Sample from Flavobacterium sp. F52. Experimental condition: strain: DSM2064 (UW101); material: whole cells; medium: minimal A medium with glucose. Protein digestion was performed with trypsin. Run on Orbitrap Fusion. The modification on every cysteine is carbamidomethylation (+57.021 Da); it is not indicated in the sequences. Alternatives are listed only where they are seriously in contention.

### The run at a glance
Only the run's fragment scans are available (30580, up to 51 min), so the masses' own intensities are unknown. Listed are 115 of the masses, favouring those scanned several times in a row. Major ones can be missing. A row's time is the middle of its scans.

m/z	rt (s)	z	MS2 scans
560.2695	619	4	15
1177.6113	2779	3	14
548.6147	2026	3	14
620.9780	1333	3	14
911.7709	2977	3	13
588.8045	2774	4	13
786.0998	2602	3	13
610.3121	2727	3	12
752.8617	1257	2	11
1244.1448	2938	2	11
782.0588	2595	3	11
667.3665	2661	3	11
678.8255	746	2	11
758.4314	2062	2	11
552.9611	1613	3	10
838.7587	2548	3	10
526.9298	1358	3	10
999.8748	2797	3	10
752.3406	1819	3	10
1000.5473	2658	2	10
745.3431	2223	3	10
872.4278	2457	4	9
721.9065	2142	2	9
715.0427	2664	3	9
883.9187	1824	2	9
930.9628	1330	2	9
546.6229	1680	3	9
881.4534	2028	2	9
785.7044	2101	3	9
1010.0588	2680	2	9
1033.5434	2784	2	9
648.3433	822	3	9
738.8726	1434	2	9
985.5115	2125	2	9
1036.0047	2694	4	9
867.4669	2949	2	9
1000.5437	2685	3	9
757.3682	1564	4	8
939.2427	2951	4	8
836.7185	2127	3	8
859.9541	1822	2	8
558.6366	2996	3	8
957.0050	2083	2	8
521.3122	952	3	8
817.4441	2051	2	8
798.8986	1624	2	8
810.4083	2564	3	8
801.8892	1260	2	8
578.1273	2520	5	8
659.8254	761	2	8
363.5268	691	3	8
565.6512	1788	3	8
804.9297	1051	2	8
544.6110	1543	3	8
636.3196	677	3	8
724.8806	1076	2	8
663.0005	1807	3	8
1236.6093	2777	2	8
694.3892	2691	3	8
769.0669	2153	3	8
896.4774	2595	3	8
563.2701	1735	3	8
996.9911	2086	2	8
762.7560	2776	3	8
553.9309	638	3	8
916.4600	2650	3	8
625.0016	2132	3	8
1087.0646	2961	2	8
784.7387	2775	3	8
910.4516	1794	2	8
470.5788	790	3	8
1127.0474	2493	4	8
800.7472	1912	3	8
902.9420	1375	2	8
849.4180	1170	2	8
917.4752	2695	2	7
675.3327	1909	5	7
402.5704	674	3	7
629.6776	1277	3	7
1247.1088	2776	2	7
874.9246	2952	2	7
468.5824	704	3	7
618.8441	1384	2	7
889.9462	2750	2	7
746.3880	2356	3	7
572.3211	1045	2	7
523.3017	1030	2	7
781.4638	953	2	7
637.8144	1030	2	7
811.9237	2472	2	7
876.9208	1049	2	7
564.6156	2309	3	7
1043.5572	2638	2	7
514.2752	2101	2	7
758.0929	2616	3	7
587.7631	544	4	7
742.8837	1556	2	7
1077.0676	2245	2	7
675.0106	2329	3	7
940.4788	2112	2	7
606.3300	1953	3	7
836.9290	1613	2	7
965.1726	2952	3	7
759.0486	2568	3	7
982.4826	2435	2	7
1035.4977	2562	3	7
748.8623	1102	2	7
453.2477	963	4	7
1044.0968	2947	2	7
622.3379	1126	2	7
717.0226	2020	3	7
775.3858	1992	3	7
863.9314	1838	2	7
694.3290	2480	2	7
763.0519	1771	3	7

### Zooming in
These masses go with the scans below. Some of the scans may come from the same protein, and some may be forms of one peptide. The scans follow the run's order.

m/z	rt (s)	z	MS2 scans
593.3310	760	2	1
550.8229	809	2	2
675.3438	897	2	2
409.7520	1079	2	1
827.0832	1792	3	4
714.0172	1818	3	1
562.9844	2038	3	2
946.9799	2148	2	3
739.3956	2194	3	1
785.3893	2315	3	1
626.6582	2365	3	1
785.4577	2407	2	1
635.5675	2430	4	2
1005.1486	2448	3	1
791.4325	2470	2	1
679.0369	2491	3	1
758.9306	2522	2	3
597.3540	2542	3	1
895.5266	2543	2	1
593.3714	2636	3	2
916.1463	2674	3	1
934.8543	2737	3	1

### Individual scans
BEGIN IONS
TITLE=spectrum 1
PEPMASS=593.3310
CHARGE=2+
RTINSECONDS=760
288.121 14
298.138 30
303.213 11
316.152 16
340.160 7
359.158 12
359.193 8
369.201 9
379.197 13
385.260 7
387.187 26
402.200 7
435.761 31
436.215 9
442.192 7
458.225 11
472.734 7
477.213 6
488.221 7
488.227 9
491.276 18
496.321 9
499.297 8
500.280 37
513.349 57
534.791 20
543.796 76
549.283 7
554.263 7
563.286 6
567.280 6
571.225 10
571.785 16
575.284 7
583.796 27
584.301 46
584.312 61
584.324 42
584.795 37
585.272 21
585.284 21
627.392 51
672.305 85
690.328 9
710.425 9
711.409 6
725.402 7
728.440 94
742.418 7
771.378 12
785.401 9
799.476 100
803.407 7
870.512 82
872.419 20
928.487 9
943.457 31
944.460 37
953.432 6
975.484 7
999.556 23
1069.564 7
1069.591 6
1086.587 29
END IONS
Peak identities: y(2) +RK = 303.213, y(4) +PI = 513.349, y(5) +N = 627.392, y(6) +T = 728.440, y(7) +A = 799.476, y(8) +A = 870.512, y(8)++ = 435.761, y(9) +E = 999.556, y(9)++ = 500.280, y(10) +S = 1086.587, y(10)++ = 543.796, b(3) +VSE = 316.152, b(4) +A = 387.187, b(5) +A = 458.225, y(4)-NH3 = 496.321, y(6)-H2O = 710.425, y(6)-NH3 = 711.409, y(9)-H2O++ = 491.276, y(10)-NH3 = 1069.564, y(10)-H2O++ = 534.791, b(3)-H2O = 298.138, a(4) = 359.193, prec-H2O++ = 584.324, SEAA internal = 359.158
Shortlist:
1) VSEAATNPIRK (prob. 0.99)

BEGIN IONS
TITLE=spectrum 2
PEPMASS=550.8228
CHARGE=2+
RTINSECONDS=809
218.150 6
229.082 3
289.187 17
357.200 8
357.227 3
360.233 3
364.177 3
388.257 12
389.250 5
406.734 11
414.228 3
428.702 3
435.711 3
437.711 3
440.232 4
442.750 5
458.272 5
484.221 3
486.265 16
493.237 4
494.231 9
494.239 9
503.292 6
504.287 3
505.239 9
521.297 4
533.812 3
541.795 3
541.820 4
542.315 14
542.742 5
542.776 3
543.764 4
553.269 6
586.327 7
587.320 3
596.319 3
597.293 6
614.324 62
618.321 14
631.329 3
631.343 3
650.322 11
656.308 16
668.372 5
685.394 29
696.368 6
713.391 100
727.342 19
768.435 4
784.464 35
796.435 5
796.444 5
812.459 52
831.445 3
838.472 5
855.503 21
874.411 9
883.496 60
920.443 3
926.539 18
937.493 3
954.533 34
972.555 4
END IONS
Peak identities: y(2) +AK = 218.150, y(3) +A = 289.187, y(4) +V = 388.257, y(8) = 831.445, b(3) +RLS = 357.227, b(4) +E = 486.265, b(5) +Q = 614.324, b(6) +V = 713.391, b(6)++ = 357.200, b(7) +V = 812.459, b(7)++ = 406.734, b(8) +A = 883.496, b(9) +A = 954.533, y(9)-H2O = 926.539, b(5)-H2O = 596.319, b(5)-NH3 = 597.293, b(6)-NH3 = 696.368, a(4) = 458.272, a(5) = 586.327, a(6) = 685.394, a(7) = 784.464, a(8) = 855.503, prec-H2O++ = 541.820, prec-NH3++ = 542.315
Shortlist:
1) RLSEQVVAAK (prob. 0.99)

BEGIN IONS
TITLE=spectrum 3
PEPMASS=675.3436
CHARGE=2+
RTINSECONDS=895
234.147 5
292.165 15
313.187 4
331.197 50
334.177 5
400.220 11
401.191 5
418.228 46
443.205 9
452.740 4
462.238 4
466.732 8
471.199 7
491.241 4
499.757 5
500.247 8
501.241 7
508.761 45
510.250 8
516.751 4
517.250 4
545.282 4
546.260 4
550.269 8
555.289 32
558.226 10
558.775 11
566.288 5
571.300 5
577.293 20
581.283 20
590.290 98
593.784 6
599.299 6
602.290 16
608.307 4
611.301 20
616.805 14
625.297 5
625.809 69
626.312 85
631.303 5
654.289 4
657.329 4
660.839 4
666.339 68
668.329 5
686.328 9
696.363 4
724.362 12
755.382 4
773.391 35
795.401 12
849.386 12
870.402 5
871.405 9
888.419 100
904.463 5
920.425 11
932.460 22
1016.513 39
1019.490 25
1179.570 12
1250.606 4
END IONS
Peak identities: y(2) +SK = 234.147, y(3) +P = 331.197, y(4) +S = 418.228, y(5) +H = 555.289, y(7) +FA = 773.391, y(8) +D = 888.419, y(9) +K = 1016.513, y(9)++ = 508.761, y(10) +Y = 1179.570, y(10)++ = 590.290, y(11) +A = 1250.606, y(11)++ = 625.809, b(3) +VAY = 334.177, b(5) +KD = 577.293, b(6) +F = 724.362, b(7) +A = 795.401, b(8) +H = 932.460, b(8)++ = 466.732, b(9) +S = 1019.490, b(9)++ = 510.250, b(10)++ +P = 558.775, b(11)++ +S = 602.290, y(3)-H2O = 313.187, y(4)-H2O = 400.220, y(6)-H2O = 608.307, y(7)-H2O = 755.382, y(8)-H2O = 870.402, y(9)-H2O++ = 499.757, y(9)-NH3++ = 500.247, y(10)-H2O++ = 581.283, y(11)-H2O++ = 616.805, b(9)-H2O++ = 501.241, b(11)-NH3++ = 593.784, a(8) = 904.463, prec-H2O++ = 666.339, YK internal = 292.165, FAHS internal = 443.205, DFAH internal = 471.199, y(11)++ M+1 = 626.312
Shortlist:
1) VAYKDFAHSPSK (prob. 0.99)

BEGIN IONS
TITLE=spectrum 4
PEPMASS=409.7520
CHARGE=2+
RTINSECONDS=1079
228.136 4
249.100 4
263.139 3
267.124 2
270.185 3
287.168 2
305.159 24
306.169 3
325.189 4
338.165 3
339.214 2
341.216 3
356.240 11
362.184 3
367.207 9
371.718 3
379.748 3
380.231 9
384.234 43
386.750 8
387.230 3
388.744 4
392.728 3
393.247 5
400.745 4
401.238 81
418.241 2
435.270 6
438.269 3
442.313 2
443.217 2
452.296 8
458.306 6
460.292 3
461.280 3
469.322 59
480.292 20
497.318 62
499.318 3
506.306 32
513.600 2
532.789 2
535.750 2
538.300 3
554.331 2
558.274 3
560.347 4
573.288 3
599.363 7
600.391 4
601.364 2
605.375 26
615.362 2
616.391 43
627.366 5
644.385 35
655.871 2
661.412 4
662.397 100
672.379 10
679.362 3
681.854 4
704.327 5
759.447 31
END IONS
Peak identities: y(3) +IFR = 435.270, y(4) +A = 506.306, y(5) +V = 605.375, y(6) +G = 662.397, b(4) = 384.234, b(5) +I = 497.318, b(6) +F = 644.385, y(2)-NH3 = 305.159, y(3)-NH3 = 418.241, b(4)-NH3 = 367.207, b(5)-NH3 = 480.292, a(4) = 356.240, a(5) = 469.322, a(6) = 616.391, prec-H2O++ = 400.745, prec-NH3++ = 401.238, GVA internal = 228.136, GVAI internal = 341.216
Shortlist:
1) RGVAIFR (prob. 0.99)

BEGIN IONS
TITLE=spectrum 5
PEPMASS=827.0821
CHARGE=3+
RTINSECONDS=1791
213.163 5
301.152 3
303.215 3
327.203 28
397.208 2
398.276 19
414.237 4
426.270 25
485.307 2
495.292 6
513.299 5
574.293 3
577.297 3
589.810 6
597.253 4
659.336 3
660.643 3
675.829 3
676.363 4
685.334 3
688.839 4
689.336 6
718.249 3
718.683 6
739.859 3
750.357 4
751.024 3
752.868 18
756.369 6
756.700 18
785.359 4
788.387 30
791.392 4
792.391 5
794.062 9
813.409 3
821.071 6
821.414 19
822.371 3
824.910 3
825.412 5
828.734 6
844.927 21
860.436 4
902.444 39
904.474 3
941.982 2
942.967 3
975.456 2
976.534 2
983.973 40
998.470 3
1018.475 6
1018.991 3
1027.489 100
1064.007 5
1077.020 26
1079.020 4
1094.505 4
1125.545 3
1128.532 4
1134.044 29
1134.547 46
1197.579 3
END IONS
Peak identities: y(13)++ = 688.839, y(14)++ +Q = 752.868, y(15)++ +A = 788.387, y(16)++ +L = 844.927, y(17)++ +D = 902.444, y(18)++ +Y = 983.973, y(19)++ +S = 1027.489, y(20)++ +V = 1077.020, y(21)++ +N = 1134.044, y(21)+++ = 756.369, y(22)+++ +L = 794.062, b(3) +VLN = 327.203, b(4) +V = 426.270, b(5) +S = 513.299, b(6) +Y = 676.363, b(7) +D = 791.392, b(8) +L = 904.474, y(18)-NH3++ = 975.456, y(19)-H2O++ = 1018.475, b(5)-H2O = 495.292, b(6)-NH3 = 659.336, a(4) = 398.276, a(5) = 485.307, prec-H2O+++ = 821.071, prec-NH3+++ = 821.414, NVS internal = 301.152, y(13)++ M+1 = 689.336, y(21)++ M+1 = 1134.547
Shortlist:
1) VLNVSYDLAQETDASGRPSTVTR (prob. 0.90)

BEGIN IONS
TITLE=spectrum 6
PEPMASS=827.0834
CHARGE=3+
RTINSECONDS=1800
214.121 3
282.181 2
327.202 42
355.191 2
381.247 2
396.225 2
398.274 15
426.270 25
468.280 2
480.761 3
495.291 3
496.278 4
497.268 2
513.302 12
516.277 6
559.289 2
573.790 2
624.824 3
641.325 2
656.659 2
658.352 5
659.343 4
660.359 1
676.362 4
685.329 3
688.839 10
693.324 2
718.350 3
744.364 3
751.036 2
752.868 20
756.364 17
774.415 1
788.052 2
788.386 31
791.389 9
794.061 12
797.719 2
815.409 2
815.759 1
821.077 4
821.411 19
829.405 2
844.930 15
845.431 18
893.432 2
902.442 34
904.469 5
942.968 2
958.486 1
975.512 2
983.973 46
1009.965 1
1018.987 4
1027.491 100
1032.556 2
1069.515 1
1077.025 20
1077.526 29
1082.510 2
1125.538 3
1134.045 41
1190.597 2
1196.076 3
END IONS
Same precursor as scan 5 and at about the same time. Recurring here: scan 5's y(16)++, y(17)++, y(18)++, y(19)++, y(20)++, y(21)++, y(21)+++ and y(22)+++.
Peak identities: y(6) = 660.359, y(9)++ +SGR = 480.761, y(10)++ +A = 516.277, y(11)++ +D = 573.790, y(13)++ +ET = 688.839, y(14)++ +Q = 752.868, y(15)++ +A = 788.386, y(16)++ +L = 844.930, y(17)++ +D = 902.442, y(18)++ +Y = 983.973, y(19)++ +S = 1027.491, y(20)++ +V = 1077.025, y(20)+++ = 718.350, y(21)++ +N = 1134.045, y(21)+++ = 756.364, y(22)++ +L = 1190.597, y(22)+++ = 794.061, b(3) +VLN = 327.202, b(4) +V = 426.270, b(5) +S = 513.302, b(6) +Y = 676.362, b(7) +D = 791.389, b(8) +L = 904.469, b(9) +A = 975.512, y(17)-H2O++ = 893.432, y(21)-NH3++ = 1125.538, b(5)-H2O = 495.291, b(5)-NH3 = 496.278, b(6)-H2O = 658.352, b(6)-NH3 = 659.343, b(9)-NH3 = 958.486, a(4) = 398.274, prec-H2O+++ = 821.077, prec-NH3+++ = 821.411, y(16)++ M+1 = 845.431, y(20)++ M+1 = 1077.526
Shortlist:
1) VLNVSYDLAQETDASGRPSTVTR (prob. 0.99)

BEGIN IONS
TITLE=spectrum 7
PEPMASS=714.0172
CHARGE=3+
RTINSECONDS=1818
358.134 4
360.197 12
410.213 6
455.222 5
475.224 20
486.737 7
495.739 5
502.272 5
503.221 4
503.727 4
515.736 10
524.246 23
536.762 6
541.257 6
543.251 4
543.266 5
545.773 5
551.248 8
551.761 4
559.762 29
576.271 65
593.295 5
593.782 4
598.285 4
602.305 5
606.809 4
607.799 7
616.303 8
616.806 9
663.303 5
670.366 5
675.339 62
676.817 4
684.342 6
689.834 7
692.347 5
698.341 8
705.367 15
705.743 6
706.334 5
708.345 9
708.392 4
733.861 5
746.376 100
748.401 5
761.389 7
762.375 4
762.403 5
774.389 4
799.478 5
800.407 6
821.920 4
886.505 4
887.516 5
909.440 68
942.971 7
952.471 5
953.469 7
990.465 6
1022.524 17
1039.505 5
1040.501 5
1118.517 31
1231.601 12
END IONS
Peak identities: y(3) +QGR = 360.197, y(4) +D = 475.224, y(5) +T = 576.271, y(6) +V = 675.339, y(7) +A = 746.376, y(8) +Y = 909.440, y(8)++ = 455.222, y(9) +L = 1022.524, b(6) = 761.389, b(9) +GGD = 990.465, b(9)++ = 495.739, b(10)++ +G = 524.246, b(11) +A = 1118.517, b(11)++ = 559.762, b(12) +L = 1231.601, b(12)++ = 616.303, b(7)-H2O = 800.407, b(11)-NH3++ = 551.248, prec-NH3+++ = 708.345, QGGD internal = 358.134, b(12)++ M+1 = 616.806
Shortlist:
1) FRDITQGGDGALYAVTDQGR (prob. 0.99)
Probable second peptide in the scan: SPENLSLALQQAR/2 at m/z 713.88, with y(4) = 502.272, b(5) = 541.257, y(7) = 799.478, y(8) = 886.505

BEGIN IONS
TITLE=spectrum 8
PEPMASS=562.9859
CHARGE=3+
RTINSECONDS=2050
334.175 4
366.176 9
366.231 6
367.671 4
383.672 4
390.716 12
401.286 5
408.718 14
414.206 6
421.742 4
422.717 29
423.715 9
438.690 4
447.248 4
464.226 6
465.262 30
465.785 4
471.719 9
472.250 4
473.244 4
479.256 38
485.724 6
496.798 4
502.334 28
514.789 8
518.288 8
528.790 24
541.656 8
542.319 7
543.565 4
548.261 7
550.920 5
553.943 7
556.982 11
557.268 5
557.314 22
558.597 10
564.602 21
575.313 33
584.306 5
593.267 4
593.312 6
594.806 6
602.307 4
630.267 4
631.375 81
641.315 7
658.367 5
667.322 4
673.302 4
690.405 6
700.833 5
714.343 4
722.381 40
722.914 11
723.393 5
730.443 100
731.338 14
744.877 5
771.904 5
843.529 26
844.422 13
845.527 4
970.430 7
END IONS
Peak identities: y(3) +IIR = 401.286, y(4) +T = 502.334, y(5) +E = 631.375, y(6) +V = 730.443, y(7) +L = 843.529, y(11)++ = 658.367, b(5) = 584.306, b(6) +M(ox) = 731.338, b(6)++ = 366.176, b(7) +I = 844.422, b(7)++ = 422.717, b(8)++ +L = 479.256, b(9)++ +V = 528.790, b(10)++ +E = 593.312, b(7)-NH3++ = 414.206, prec-CH4SO+++ = 541.656, prec-H2O+++ = 556.982, prec-NH3+++ = 557.314
Shortlist:
1) DKKPDM(ox)ILVETIIR (prob. 0.99)

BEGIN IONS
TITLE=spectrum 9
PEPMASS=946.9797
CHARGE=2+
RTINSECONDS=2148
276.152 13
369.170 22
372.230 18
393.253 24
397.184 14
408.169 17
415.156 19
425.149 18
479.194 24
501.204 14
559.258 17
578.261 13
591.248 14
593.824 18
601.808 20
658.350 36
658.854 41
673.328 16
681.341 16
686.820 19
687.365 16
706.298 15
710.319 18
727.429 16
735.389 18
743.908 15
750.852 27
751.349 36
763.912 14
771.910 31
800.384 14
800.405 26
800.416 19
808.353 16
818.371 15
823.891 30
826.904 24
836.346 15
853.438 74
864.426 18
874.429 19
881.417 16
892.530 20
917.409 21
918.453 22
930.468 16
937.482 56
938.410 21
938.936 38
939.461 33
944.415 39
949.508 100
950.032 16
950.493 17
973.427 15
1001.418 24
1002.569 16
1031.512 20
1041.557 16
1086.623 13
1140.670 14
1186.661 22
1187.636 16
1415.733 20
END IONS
Peak identities: no assignments
Shortlist: no reliable match

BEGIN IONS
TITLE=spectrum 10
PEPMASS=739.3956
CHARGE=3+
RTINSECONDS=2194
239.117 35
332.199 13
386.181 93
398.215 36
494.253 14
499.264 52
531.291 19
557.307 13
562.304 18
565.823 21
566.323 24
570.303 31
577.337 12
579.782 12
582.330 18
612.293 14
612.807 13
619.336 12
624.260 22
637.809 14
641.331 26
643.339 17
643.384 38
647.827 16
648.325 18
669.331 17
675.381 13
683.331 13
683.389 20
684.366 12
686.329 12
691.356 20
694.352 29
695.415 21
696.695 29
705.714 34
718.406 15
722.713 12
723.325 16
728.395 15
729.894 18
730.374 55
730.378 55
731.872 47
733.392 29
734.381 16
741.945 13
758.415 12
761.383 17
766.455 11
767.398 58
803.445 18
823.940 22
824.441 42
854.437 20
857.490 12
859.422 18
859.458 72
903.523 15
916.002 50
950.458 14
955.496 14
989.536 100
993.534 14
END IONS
Peak identities: y(3) +HNK = 398.215, y(5) +AL = 582.330, y(6) +L = 695.415, y(7) +A = 766.455, y(10)++ +HNL = 565.823, y(15)++ = 767.398, y(16)++ +I = 823.940, y(17)++ +A = 859.458, y(18)++ +I = 916.002, y(19)++ +F = 989.536, y(20)+++ +H = 705.714, b(3) +THF = 386.181, b(4) +I = 499.264, b(5) +A = 570.303, b(6) +I = 683.389, b(10) = 955.496, b(15)++ = 761.383, y(10)-NH3++ = 557.307, y(14)-NH3++ = 730.378, prec-H2O+++ = 733.392, y(10)++ M+1 = 566.323, y(16)++ M+1 = 824.441
Shortlist:
1) THFIAIGGSAMHNLALALHNK (prob. 0.98)

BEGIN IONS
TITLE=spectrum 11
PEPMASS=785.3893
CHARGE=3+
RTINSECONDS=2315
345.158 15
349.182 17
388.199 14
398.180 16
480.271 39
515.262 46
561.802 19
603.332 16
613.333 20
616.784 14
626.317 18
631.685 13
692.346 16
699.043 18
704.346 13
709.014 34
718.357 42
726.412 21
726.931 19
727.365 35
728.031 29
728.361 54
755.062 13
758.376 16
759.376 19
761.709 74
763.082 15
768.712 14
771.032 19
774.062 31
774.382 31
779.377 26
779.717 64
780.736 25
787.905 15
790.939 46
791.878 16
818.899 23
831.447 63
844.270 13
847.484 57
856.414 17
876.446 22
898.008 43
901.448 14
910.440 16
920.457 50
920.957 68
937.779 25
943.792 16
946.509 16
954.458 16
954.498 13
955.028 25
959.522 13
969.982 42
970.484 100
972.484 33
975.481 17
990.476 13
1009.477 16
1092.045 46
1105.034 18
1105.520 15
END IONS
Peak identities: y(5) = 603.332, y(6) +D = 718.357, y(7) +I = 831.447, y(8) +K = 959.522, y(8)++ = 480.271, y(9)++ +Y = 561.802, y(10)++ +E = 626.317, y(12)++ +AM = 727.365, y(13)++ +E = 791.878, y(15)++ +EK = 920.457, y(16)++ +V = 969.982, y(17)+++ +W = 709.014, y(18)+++ +G = 728.031, y(19)+++ +T = 761.709, b(5) = 515.262, b(8) +EKE = 901.448, b(9) +A = 972.484, b(11)++ +ME = 616.784, b(14)++ +YKI = 818.899, b(17)++ +DEV = 990.476, b(4)-H2O = 398.180, b(9)-H2O = 954.458, prec-H2O+++ = 779.377, prec-NH3+++ = 779.717, y(18)+++ M+1 = 728.361, y(15)++ M+1 = 920.957
Shortlist:
1) ATGWVEKEAMEYKIDEVLDK (prob. 0.99)

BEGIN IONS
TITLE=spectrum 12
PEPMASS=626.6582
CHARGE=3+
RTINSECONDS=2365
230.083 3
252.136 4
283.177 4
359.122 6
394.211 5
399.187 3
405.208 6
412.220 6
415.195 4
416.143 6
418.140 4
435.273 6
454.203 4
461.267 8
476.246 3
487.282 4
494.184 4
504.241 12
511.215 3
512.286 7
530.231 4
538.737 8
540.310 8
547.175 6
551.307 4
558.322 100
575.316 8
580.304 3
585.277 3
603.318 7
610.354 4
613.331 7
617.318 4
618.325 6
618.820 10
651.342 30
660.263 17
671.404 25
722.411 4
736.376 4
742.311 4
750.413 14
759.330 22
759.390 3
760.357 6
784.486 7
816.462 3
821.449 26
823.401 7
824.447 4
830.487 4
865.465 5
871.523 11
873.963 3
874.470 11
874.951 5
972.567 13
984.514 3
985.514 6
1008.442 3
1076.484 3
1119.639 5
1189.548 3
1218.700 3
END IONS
Peak identities: y(4) = 461.267, y(5) +P = 558.322, y(6) +I = 671.404, y(7) +L = 784.486, y(8) +S = 871.523, y(9) +T = 972.567, y(10) +F = 1119.639, y(11) +V = 1218.700, y(16)++ = 873.963, b(4) = 418.140, b(5) +E = 547.175, b(6) +I = 660.263, b(7) +V = 759.330, y(5)-H2O = 540.310, y(10)-H2O++ = 551.307, y(13)-NH3++ = 722.411, b(7)-NH3 = 742.311, b(11)-H2O = 1189.548, PGK internal = 283.177, PGKE internal = 412.220
Shortlist:
1) MGNDEIVFTSLIPGKEK (prob. 0.99)

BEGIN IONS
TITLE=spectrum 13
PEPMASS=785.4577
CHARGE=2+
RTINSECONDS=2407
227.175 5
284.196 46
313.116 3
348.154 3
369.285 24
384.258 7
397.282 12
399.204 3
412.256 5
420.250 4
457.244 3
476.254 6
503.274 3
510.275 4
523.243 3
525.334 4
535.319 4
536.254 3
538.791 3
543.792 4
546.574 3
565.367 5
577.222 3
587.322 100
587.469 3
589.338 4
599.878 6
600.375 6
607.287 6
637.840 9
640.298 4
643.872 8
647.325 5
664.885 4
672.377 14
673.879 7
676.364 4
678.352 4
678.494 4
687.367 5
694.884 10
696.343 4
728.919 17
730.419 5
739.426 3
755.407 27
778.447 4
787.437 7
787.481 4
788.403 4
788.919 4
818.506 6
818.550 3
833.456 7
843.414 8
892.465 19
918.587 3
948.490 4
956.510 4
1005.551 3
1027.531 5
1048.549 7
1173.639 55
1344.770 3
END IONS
Peak identities: y(5) = 535.319, y(7) +GY = 755.407, y(8) +H = 892.465, y(9) +L = 1005.551, y(9)++ = 503.274, y(10)++ +A = 538.791, y(11) +P = 1173.639, y(11)++ = 587.322, y(12)++ +I = 643.872, y(13)++ +G = 672.377, y(14)++ +I = 728.919, b(2) +II = 227.175, b(3) +G = 284.196, b(4) +I = 397.282, b(6) +PA = 565.367, a(4) = 369.285
Shortlist:
1) IIGIPALHGYGFIAK (prob. 0.99)

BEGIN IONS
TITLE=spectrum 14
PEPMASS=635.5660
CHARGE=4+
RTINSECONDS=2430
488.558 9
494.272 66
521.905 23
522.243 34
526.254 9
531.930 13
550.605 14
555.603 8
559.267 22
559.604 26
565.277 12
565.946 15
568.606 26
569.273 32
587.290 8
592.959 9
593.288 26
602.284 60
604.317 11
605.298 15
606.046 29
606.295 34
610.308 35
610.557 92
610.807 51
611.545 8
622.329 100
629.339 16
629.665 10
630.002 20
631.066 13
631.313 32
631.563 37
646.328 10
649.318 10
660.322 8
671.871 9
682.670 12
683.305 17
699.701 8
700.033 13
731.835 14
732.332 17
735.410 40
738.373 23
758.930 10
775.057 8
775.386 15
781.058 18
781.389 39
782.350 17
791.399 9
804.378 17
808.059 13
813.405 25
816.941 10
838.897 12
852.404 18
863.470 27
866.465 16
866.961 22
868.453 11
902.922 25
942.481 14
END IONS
Peak identities: y(4) = 494.272, y(5) +Q = 622.329, y(6) +L = 735.410, y(7) +Q = 863.470, y(14)++ = 868.453, y(17)+++ +TIF = 699.701, y(19)+++ +ED = 781.058, y(20)+++ +P = 813.405, y(20)++++ = 610.308, b(7) = 804.378, b(13)++ = 782.350, b(13)+++ = 521.905, b(14)++ +L = 838.897, b(14)+++ = 559.604, b(15)++ +Q = 902.922, b(15)+++ = 602.284, b(17)+++ +LQ = 682.670, y(5)-NH3 = 605.298, y(13)-NH3++ = 791.399, b(9)-H2O++ = 526.254, prec-H2O++++ = 631.066, prec-NH3++++ = 631.313, b(13)+++ M+1 = 522.243, y(20)++++ M+1 = 610.557, y(20)++++ M+2 = 610.807, prec-NH3++++ M+1 = 631.563, y(17)+++ M+1 = 700.033, y(19)+++ M+1 = 781.389
Shortlist:
1) TPEDTIFHQELHDLQLQYVGR (prob. 0.90)

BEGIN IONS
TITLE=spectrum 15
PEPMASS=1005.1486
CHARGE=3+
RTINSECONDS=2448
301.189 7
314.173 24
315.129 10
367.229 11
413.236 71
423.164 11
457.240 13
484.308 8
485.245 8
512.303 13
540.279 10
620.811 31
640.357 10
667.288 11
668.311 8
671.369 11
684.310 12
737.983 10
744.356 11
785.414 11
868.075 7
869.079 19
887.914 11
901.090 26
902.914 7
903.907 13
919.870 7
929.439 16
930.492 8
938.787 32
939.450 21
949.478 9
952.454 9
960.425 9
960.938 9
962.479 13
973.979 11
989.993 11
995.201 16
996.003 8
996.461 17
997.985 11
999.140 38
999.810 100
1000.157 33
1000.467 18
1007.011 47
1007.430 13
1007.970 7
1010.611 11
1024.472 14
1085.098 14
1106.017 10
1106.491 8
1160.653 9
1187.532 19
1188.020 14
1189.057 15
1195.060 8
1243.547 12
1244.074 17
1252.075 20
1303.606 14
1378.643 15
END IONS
Peak identities: y(8) = 930.492, y(10)++ +FY = 620.811, y(15)++ = 902.914, y(16)++ +D = 960.425, y(17)++ +K = 1024.472, y(19)++ +YY = 1187.532, b(4) = 413.236, b(5) +V = 512.303, b(6) +Q = 640.357, b(16)++ = 960.938, y(4)-H2O = 457.240, b(7)-H2O = 785.414, a(5) = 484.308, prec-H2O+++ = 999.140
Shortlist:
1) EAIVVQYYKDNFGMDFYALRDEAQK (prob. 0.90)

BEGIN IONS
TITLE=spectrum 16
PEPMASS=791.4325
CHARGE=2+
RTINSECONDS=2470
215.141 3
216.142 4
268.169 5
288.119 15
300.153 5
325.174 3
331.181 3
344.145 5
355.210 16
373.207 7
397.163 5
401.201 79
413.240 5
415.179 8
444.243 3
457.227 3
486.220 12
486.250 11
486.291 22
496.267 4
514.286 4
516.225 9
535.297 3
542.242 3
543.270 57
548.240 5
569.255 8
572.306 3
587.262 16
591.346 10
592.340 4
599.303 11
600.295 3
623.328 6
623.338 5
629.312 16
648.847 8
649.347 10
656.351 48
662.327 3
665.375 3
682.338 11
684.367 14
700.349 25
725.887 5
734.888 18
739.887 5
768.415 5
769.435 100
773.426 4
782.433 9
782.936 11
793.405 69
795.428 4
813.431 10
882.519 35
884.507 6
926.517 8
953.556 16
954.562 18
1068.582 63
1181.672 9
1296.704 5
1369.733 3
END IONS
Peak identities: y(3) +HAK = 355.210, y(4) +M = 486.250, y(5) +G = 543.270, y(6) +L = 656.351, y(7) +I = 769.435, y(8) +I = 882.519, y(9) +A = 953.556, y(10) +D = 1068.582, y(11) +I = 1181.672, y(11)++ = 591.346, y(12) +D = 1296.704, y(12)++ = 648.847, y(13)++ +A = 684.367, y(14)++ +T = 734.888, b(2) +IT = 215.141, b(4) +AD = 401.201, b(5) +I = 514.286, b(6) +D = 629.312, b(7) +A = 700.349, b(8) +I = 813.431, b(9) +I = 926.517, y(14)-H2O++ = 725.887, b(3)-H2O = 268.169, b(5)-H2O = 496.267, b(7)-H2O = 682.338, b(8)-H2O = 795.428, a(4) = 373.207, a(5) = 486.291, prec-H2O++ = 782.433, TAD internal = 288.119, ADI internal = 300.153, DID internal = 344.145, GMHA internal = 397.163, IDAI internal = 413.240, ADID internal = 415.179, y(12)++ M+1 = 649.347, prec-H2O++ M+1 = 782.936, y(9) M+1 = 954.562
Shortlist:
1) ITADIDAIILGMHAK (prob. 0.99)

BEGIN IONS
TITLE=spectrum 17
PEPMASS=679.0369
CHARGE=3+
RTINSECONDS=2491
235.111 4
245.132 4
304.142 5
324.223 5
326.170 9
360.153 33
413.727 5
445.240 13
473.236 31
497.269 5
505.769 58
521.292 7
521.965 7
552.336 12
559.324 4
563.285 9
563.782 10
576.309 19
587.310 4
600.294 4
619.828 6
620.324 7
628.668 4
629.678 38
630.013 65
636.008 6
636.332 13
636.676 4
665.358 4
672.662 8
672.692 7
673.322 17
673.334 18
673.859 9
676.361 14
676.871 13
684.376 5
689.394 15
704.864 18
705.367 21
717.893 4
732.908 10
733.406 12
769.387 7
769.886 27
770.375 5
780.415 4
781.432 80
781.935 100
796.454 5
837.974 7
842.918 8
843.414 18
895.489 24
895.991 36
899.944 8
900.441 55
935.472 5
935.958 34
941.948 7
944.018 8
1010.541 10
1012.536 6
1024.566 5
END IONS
Peak identities: no assignments
Shortlist: unidentified
Part of the spectrum fits: FPDLPLIIDPSHITGDRK/3 at m/z 678.70, with b(3) = 360.153, y(5) = 576.309, y(6) = 689.394, y(9) = 1010.541, b(9) = 1024.566

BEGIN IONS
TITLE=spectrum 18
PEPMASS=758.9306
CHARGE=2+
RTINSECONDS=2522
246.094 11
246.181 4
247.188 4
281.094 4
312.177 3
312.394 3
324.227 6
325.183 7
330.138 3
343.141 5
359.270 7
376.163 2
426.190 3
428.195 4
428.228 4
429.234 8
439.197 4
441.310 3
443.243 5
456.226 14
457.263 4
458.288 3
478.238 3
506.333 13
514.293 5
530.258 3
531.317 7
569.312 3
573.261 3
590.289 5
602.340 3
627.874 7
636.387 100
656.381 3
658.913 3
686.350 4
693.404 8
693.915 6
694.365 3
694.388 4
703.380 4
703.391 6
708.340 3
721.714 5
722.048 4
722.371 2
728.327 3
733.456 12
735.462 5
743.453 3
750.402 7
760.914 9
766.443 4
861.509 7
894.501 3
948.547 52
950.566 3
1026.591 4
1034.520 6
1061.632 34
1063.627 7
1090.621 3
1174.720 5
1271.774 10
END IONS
Peak identities: y(2) +VK = 246.181, y(3) +L = 359.270, y(4) +F = 506.333, y(6) +NL = 733.456, y(7) +Q = 861.509, y(8) +S = 948.547, y(9) +L = 1061.632, y(9)++ = 531.317, y(10) +I = 1174.720, y(11) +P = 1271.774, y(11)++ = 636.387, y(12)++ +N = 693.404, b(2) +MN = 246.094, b(3) +P = 343.141, b(4) +I = 456.226, b(5) +L = 569.312, y(11)-NH3++ = 627.874, b(4)-NH3 = 439.197, a(4) = 428.228, PIL internal = 324.227, SQN internal = 330.138
Shortlist:
1) MNPILSQNLFLVK (prob. 0.99)

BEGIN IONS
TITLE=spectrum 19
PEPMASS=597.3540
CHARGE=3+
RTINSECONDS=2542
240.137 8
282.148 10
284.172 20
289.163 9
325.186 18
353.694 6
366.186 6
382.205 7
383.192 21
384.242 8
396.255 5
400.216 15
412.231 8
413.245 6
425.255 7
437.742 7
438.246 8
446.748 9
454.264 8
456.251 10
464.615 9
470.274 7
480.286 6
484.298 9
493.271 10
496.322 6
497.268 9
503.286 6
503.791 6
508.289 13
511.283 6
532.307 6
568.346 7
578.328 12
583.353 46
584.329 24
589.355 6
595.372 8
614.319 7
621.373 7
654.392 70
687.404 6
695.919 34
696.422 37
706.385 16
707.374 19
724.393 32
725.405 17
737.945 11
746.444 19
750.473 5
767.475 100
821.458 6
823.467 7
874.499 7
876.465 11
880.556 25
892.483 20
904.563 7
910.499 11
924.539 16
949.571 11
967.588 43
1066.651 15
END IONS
Peak identities: y(2) +HK = 284.172, y(4) +IV = 496.322, y(5) +S = 583.353, y(6) +A = 654.392, y(7) +L = 767.475, y(7)++ = 384.242, y(8) +I = 880.556, y(9) +S = 967.588, y(9)++ = 484.298, y(10) +V = 1066.651, y(13)++ +PVQ = 695.919, y(14)++ +T = 746.444, b(4) = 400.216, b(5) +P = 497.268, b(7) +VQ = 724.393, b(8) +V = 823.467, b(9) +S = 910.499, y(9)-H2O = 949.571, y(11)-NH3++ = 589.355, y(13)-NH3++ = 687.404, b(3)-NH3 = 282.148, b(4)-H2O = 382.205, b(4)-NH3 = 383.192, b(6)-H2O = 578.328, b(7)-H2O = 706.385, b(7)-NH3 = 707.374, b(9)-H2O = 892.483, PVQ internal = 325.186, PVQVS internal = 511.283, y(13)++ M+1 = 696.422
Shortlist:
1) QGLTPVQVSILASIVHK (prob. 0.99)

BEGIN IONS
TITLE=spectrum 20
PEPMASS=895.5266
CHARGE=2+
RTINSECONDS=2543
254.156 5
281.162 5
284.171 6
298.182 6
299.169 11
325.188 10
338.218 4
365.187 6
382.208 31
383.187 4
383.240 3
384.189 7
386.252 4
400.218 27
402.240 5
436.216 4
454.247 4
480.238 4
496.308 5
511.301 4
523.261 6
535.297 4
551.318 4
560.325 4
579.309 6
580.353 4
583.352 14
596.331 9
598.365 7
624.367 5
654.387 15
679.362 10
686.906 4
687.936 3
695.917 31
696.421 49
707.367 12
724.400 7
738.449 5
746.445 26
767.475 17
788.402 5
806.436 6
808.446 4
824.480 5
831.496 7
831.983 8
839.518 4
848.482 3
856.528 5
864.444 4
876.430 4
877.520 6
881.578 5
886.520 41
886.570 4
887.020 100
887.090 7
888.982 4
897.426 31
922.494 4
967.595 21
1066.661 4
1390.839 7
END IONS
Same neutral mass as scan 19, at another charge and at about the same time. Recurring here: that scan's y(2), y(5), y(6), y(7), y(9), y(10), y(13)++ and y(14)++.
Peak identities: y(2) +HK = 284.171, y(3) +V = 383.240, y(5) +SI = 583.352, y(6) +A = 654.387, y(7) +L = 767.475, y(9) +SI = 967.595, y(10) +V = 1066.661, y(13) +PVQ = 1390.839, y(13)++ = 695.917, y(14)++ +T = 746.445, y(16)++ +GL = 831.496, b(3) +QGL = 299.169, b(4) +T = 400.218, b(6) +PV = 596.331, b(7) +Q = 724.400, y(13)-H2O++ = 686.906, b(3)-H2O = 281.162, b(4)-H2O = 382.208, b(4)-NH3 = 383.187, b(5)-NH3 = 480.238, b(6)-NH3 = 579.309, b(7)-NH3 = 707.367, b(8)-NH3 = 806.436, prec-H2O++ = 886.520, prec-NH3++ = 887.020, PVQ internal = 325.188, PVQVSI internal = 624.367, y(13)++ M+1 = 696.421
Shortlist:
1) QGLTPVQVSILASIVHK (prob. 0.99)

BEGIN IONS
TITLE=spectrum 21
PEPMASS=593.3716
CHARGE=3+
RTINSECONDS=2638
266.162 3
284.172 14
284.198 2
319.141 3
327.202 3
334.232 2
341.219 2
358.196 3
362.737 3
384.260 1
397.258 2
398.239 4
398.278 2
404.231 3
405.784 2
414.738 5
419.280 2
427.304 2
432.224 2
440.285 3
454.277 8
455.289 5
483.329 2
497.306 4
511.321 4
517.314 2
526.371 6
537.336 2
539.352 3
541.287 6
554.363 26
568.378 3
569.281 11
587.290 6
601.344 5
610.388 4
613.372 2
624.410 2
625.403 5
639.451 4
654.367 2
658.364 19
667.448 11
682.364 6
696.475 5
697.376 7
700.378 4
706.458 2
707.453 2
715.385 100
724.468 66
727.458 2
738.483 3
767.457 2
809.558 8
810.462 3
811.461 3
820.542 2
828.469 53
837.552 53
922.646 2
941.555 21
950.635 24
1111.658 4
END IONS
Peak identities: y(2) +HK = 284.172, y(3) +I = 397.258, y(4) +G = 454.277, y(5) +F = 601.344, y(6) +G = 658.364, y(7) +G = 715.385, y(7)++ = 358.196, y(8) +L = 828.469, y(8)++ = 414.738, y(9) +L = 941.555, y(11) +GI = 1111.658, b(4) = 398.278, b(6) +GV = 554.363, b(7) +L = 667.448, b(7)++ = 334.232, b(8) +G = 724.468, b(8)++ = 362.737, b(9) +I = 837.552, b(9)++ = 419.280, b(10) +L = 950.635, y(2)-H2O = 266.162, y(16)-NH3++ = 767.457, b(6)-NH3 = 537.336, b(8)-H2O = 706.458, a(6) = 526.371, a(7) = 639.451, a(8) = 696.475, a(9) = 809.558, a(10) = 922.646, LGI internal = 284.198, GGFG internal = 319.141, VVAG internal = 327.202, AGVL internal = 341.219
Shortlist:
1) KVVAGVLGILLGGFGIHK (prob. 0.99)

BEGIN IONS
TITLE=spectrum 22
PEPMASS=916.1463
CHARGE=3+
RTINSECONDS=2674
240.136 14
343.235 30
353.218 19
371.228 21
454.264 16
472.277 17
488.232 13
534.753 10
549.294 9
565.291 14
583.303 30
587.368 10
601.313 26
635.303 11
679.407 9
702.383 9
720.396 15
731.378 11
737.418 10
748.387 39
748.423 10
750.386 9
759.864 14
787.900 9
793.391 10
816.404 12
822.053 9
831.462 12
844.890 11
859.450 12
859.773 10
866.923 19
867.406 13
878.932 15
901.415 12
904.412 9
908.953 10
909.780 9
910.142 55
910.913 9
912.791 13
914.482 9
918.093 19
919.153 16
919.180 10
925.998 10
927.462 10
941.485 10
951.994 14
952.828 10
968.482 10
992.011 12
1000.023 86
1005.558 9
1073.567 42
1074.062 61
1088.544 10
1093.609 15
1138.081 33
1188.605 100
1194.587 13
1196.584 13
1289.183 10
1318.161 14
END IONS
Peak identities: y(5) = 587.368, y(12)++ = 679.407, y(17)++ = 1000.023, y(18)++ +F = 1073.567, y(19)++ +E = 1138.081, y(20)++ +T = 1188.605, y(22)+++ +SI = 859.450, b(4) = 371.228, b(5) +T = 472.277, b(6) +E = 601.313, b(7) +F = 748.387, b(10) +PEN = 1088.544, b(14)++ = 816.404, b(15)++ +T = 866.923, b(21)++ = 1194.587, b(3)-H2O = 240.136, b(4)-H2O = 353.218, b(5)-H2O = 454.264, b(6)-H2O = 583.303, a(4) = 343.235, a(7) = 720.396, prec-H2O+++ = 910.142, y(18)++ M+1 = 1074.062
Shortlist:
1) LGSITEFPENWDKNTVTNLLDLVK (prob. 0.90)

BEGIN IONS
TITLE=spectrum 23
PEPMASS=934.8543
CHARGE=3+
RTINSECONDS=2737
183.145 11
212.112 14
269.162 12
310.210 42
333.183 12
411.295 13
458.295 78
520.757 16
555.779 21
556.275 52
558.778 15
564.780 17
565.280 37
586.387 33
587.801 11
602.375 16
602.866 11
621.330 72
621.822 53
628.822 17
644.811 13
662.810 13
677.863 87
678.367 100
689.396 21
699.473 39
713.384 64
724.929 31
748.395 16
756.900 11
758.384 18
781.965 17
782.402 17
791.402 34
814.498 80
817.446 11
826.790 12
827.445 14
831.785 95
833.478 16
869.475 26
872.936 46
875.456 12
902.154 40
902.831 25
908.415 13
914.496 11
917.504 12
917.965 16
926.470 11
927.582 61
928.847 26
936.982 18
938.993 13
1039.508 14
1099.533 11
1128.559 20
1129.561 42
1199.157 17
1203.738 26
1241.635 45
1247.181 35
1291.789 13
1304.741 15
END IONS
Peak identities: y(4) = 458.295, y(5) +K = 586.387, y(6) +L = 699.473, y(7) +D = 814.498, y(8) +L = 927.582, y(10) +YI = 1203.738, y(10)++ = 602.375, y(12)++ +SS = 689.396, y(13)++ +A = 724.929, y(23)++ = 1247.181, y(23)+++ = 831.785, y(24)+++ +I = 869.475, b(3) +VPI = 310.210, b(8) = 827.445, b(11) +ETA = 1128.559, b(12) +L = 1241.635, b(10)-H2O = 1039.508, prec-H2O+++ = 928.847
Shortlist:
1) VPIPFGSEETALIASSYILDLKPTIK (prob. 0.90)

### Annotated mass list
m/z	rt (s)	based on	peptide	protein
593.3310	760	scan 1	VSEAATNPIRK	mpl
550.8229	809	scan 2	RLSEQVVAAK	-
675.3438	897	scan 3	VAYKDFAHSPSK	mpl
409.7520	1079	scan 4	RGVAIFR	Scramblase (A0AAC9D103)
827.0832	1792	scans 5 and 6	VLNVSYDLAQETDASGRPSTVTR	-
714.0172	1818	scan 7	FRDITQGGDGALYAVTDQGR	-
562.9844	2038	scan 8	DKKPDM(ox)ILVETIIR	-
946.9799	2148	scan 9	no label	-
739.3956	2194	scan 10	THFIAIGGSAMHNLALALHNK	mpl
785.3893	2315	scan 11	ATGWVEKEAMEYKIDEVLDK	-
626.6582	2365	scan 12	MGNDEIVFTSLIPGKEK	-
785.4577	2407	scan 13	IIGIPALHGYGFIAK	-
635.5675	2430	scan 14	TPEDTIFHQELHDLQLQYVGR	-
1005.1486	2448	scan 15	EAIVVQYYKDNFGMDFYALRDEAQK	-
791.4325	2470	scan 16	ITADIDAIILGMHAK	mpl
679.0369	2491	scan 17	no label	-
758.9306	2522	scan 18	MNPILSQNLFLVK	Scramblase (A0AAC9D103)
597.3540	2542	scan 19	QGLTPVQVSILASIVHK	-
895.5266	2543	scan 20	QGLTPVQVSILASIVHK	-
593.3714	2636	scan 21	KVVAGVLGILLGGFGIHK	-
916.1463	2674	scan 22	LGSITEFPENWDKNTVTNLLDLVK	-
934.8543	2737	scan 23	VPIPFGSEETALIASSYILDLKPTIK	-

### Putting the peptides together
- Scans 1, 3, 10 and 16: 4 peptides of UDP-N-acetylmuramate:L-alanyl-gamma-D-glutamyl-meso-diaminopimelate ligase (mpl, A0AAC9D2H4, Flavobacterium anhuiense). These scans cover residues 3-23, 59-73, 230-240 and 318-329 of its 451 residues.
- Scans 4 and 18: 2 peptides of Scramblase (BB050_02533, A0AAC9D103, Flavobacterium anhuiense). These scans cover residues 13-25 and 91-97 of its 207 residues.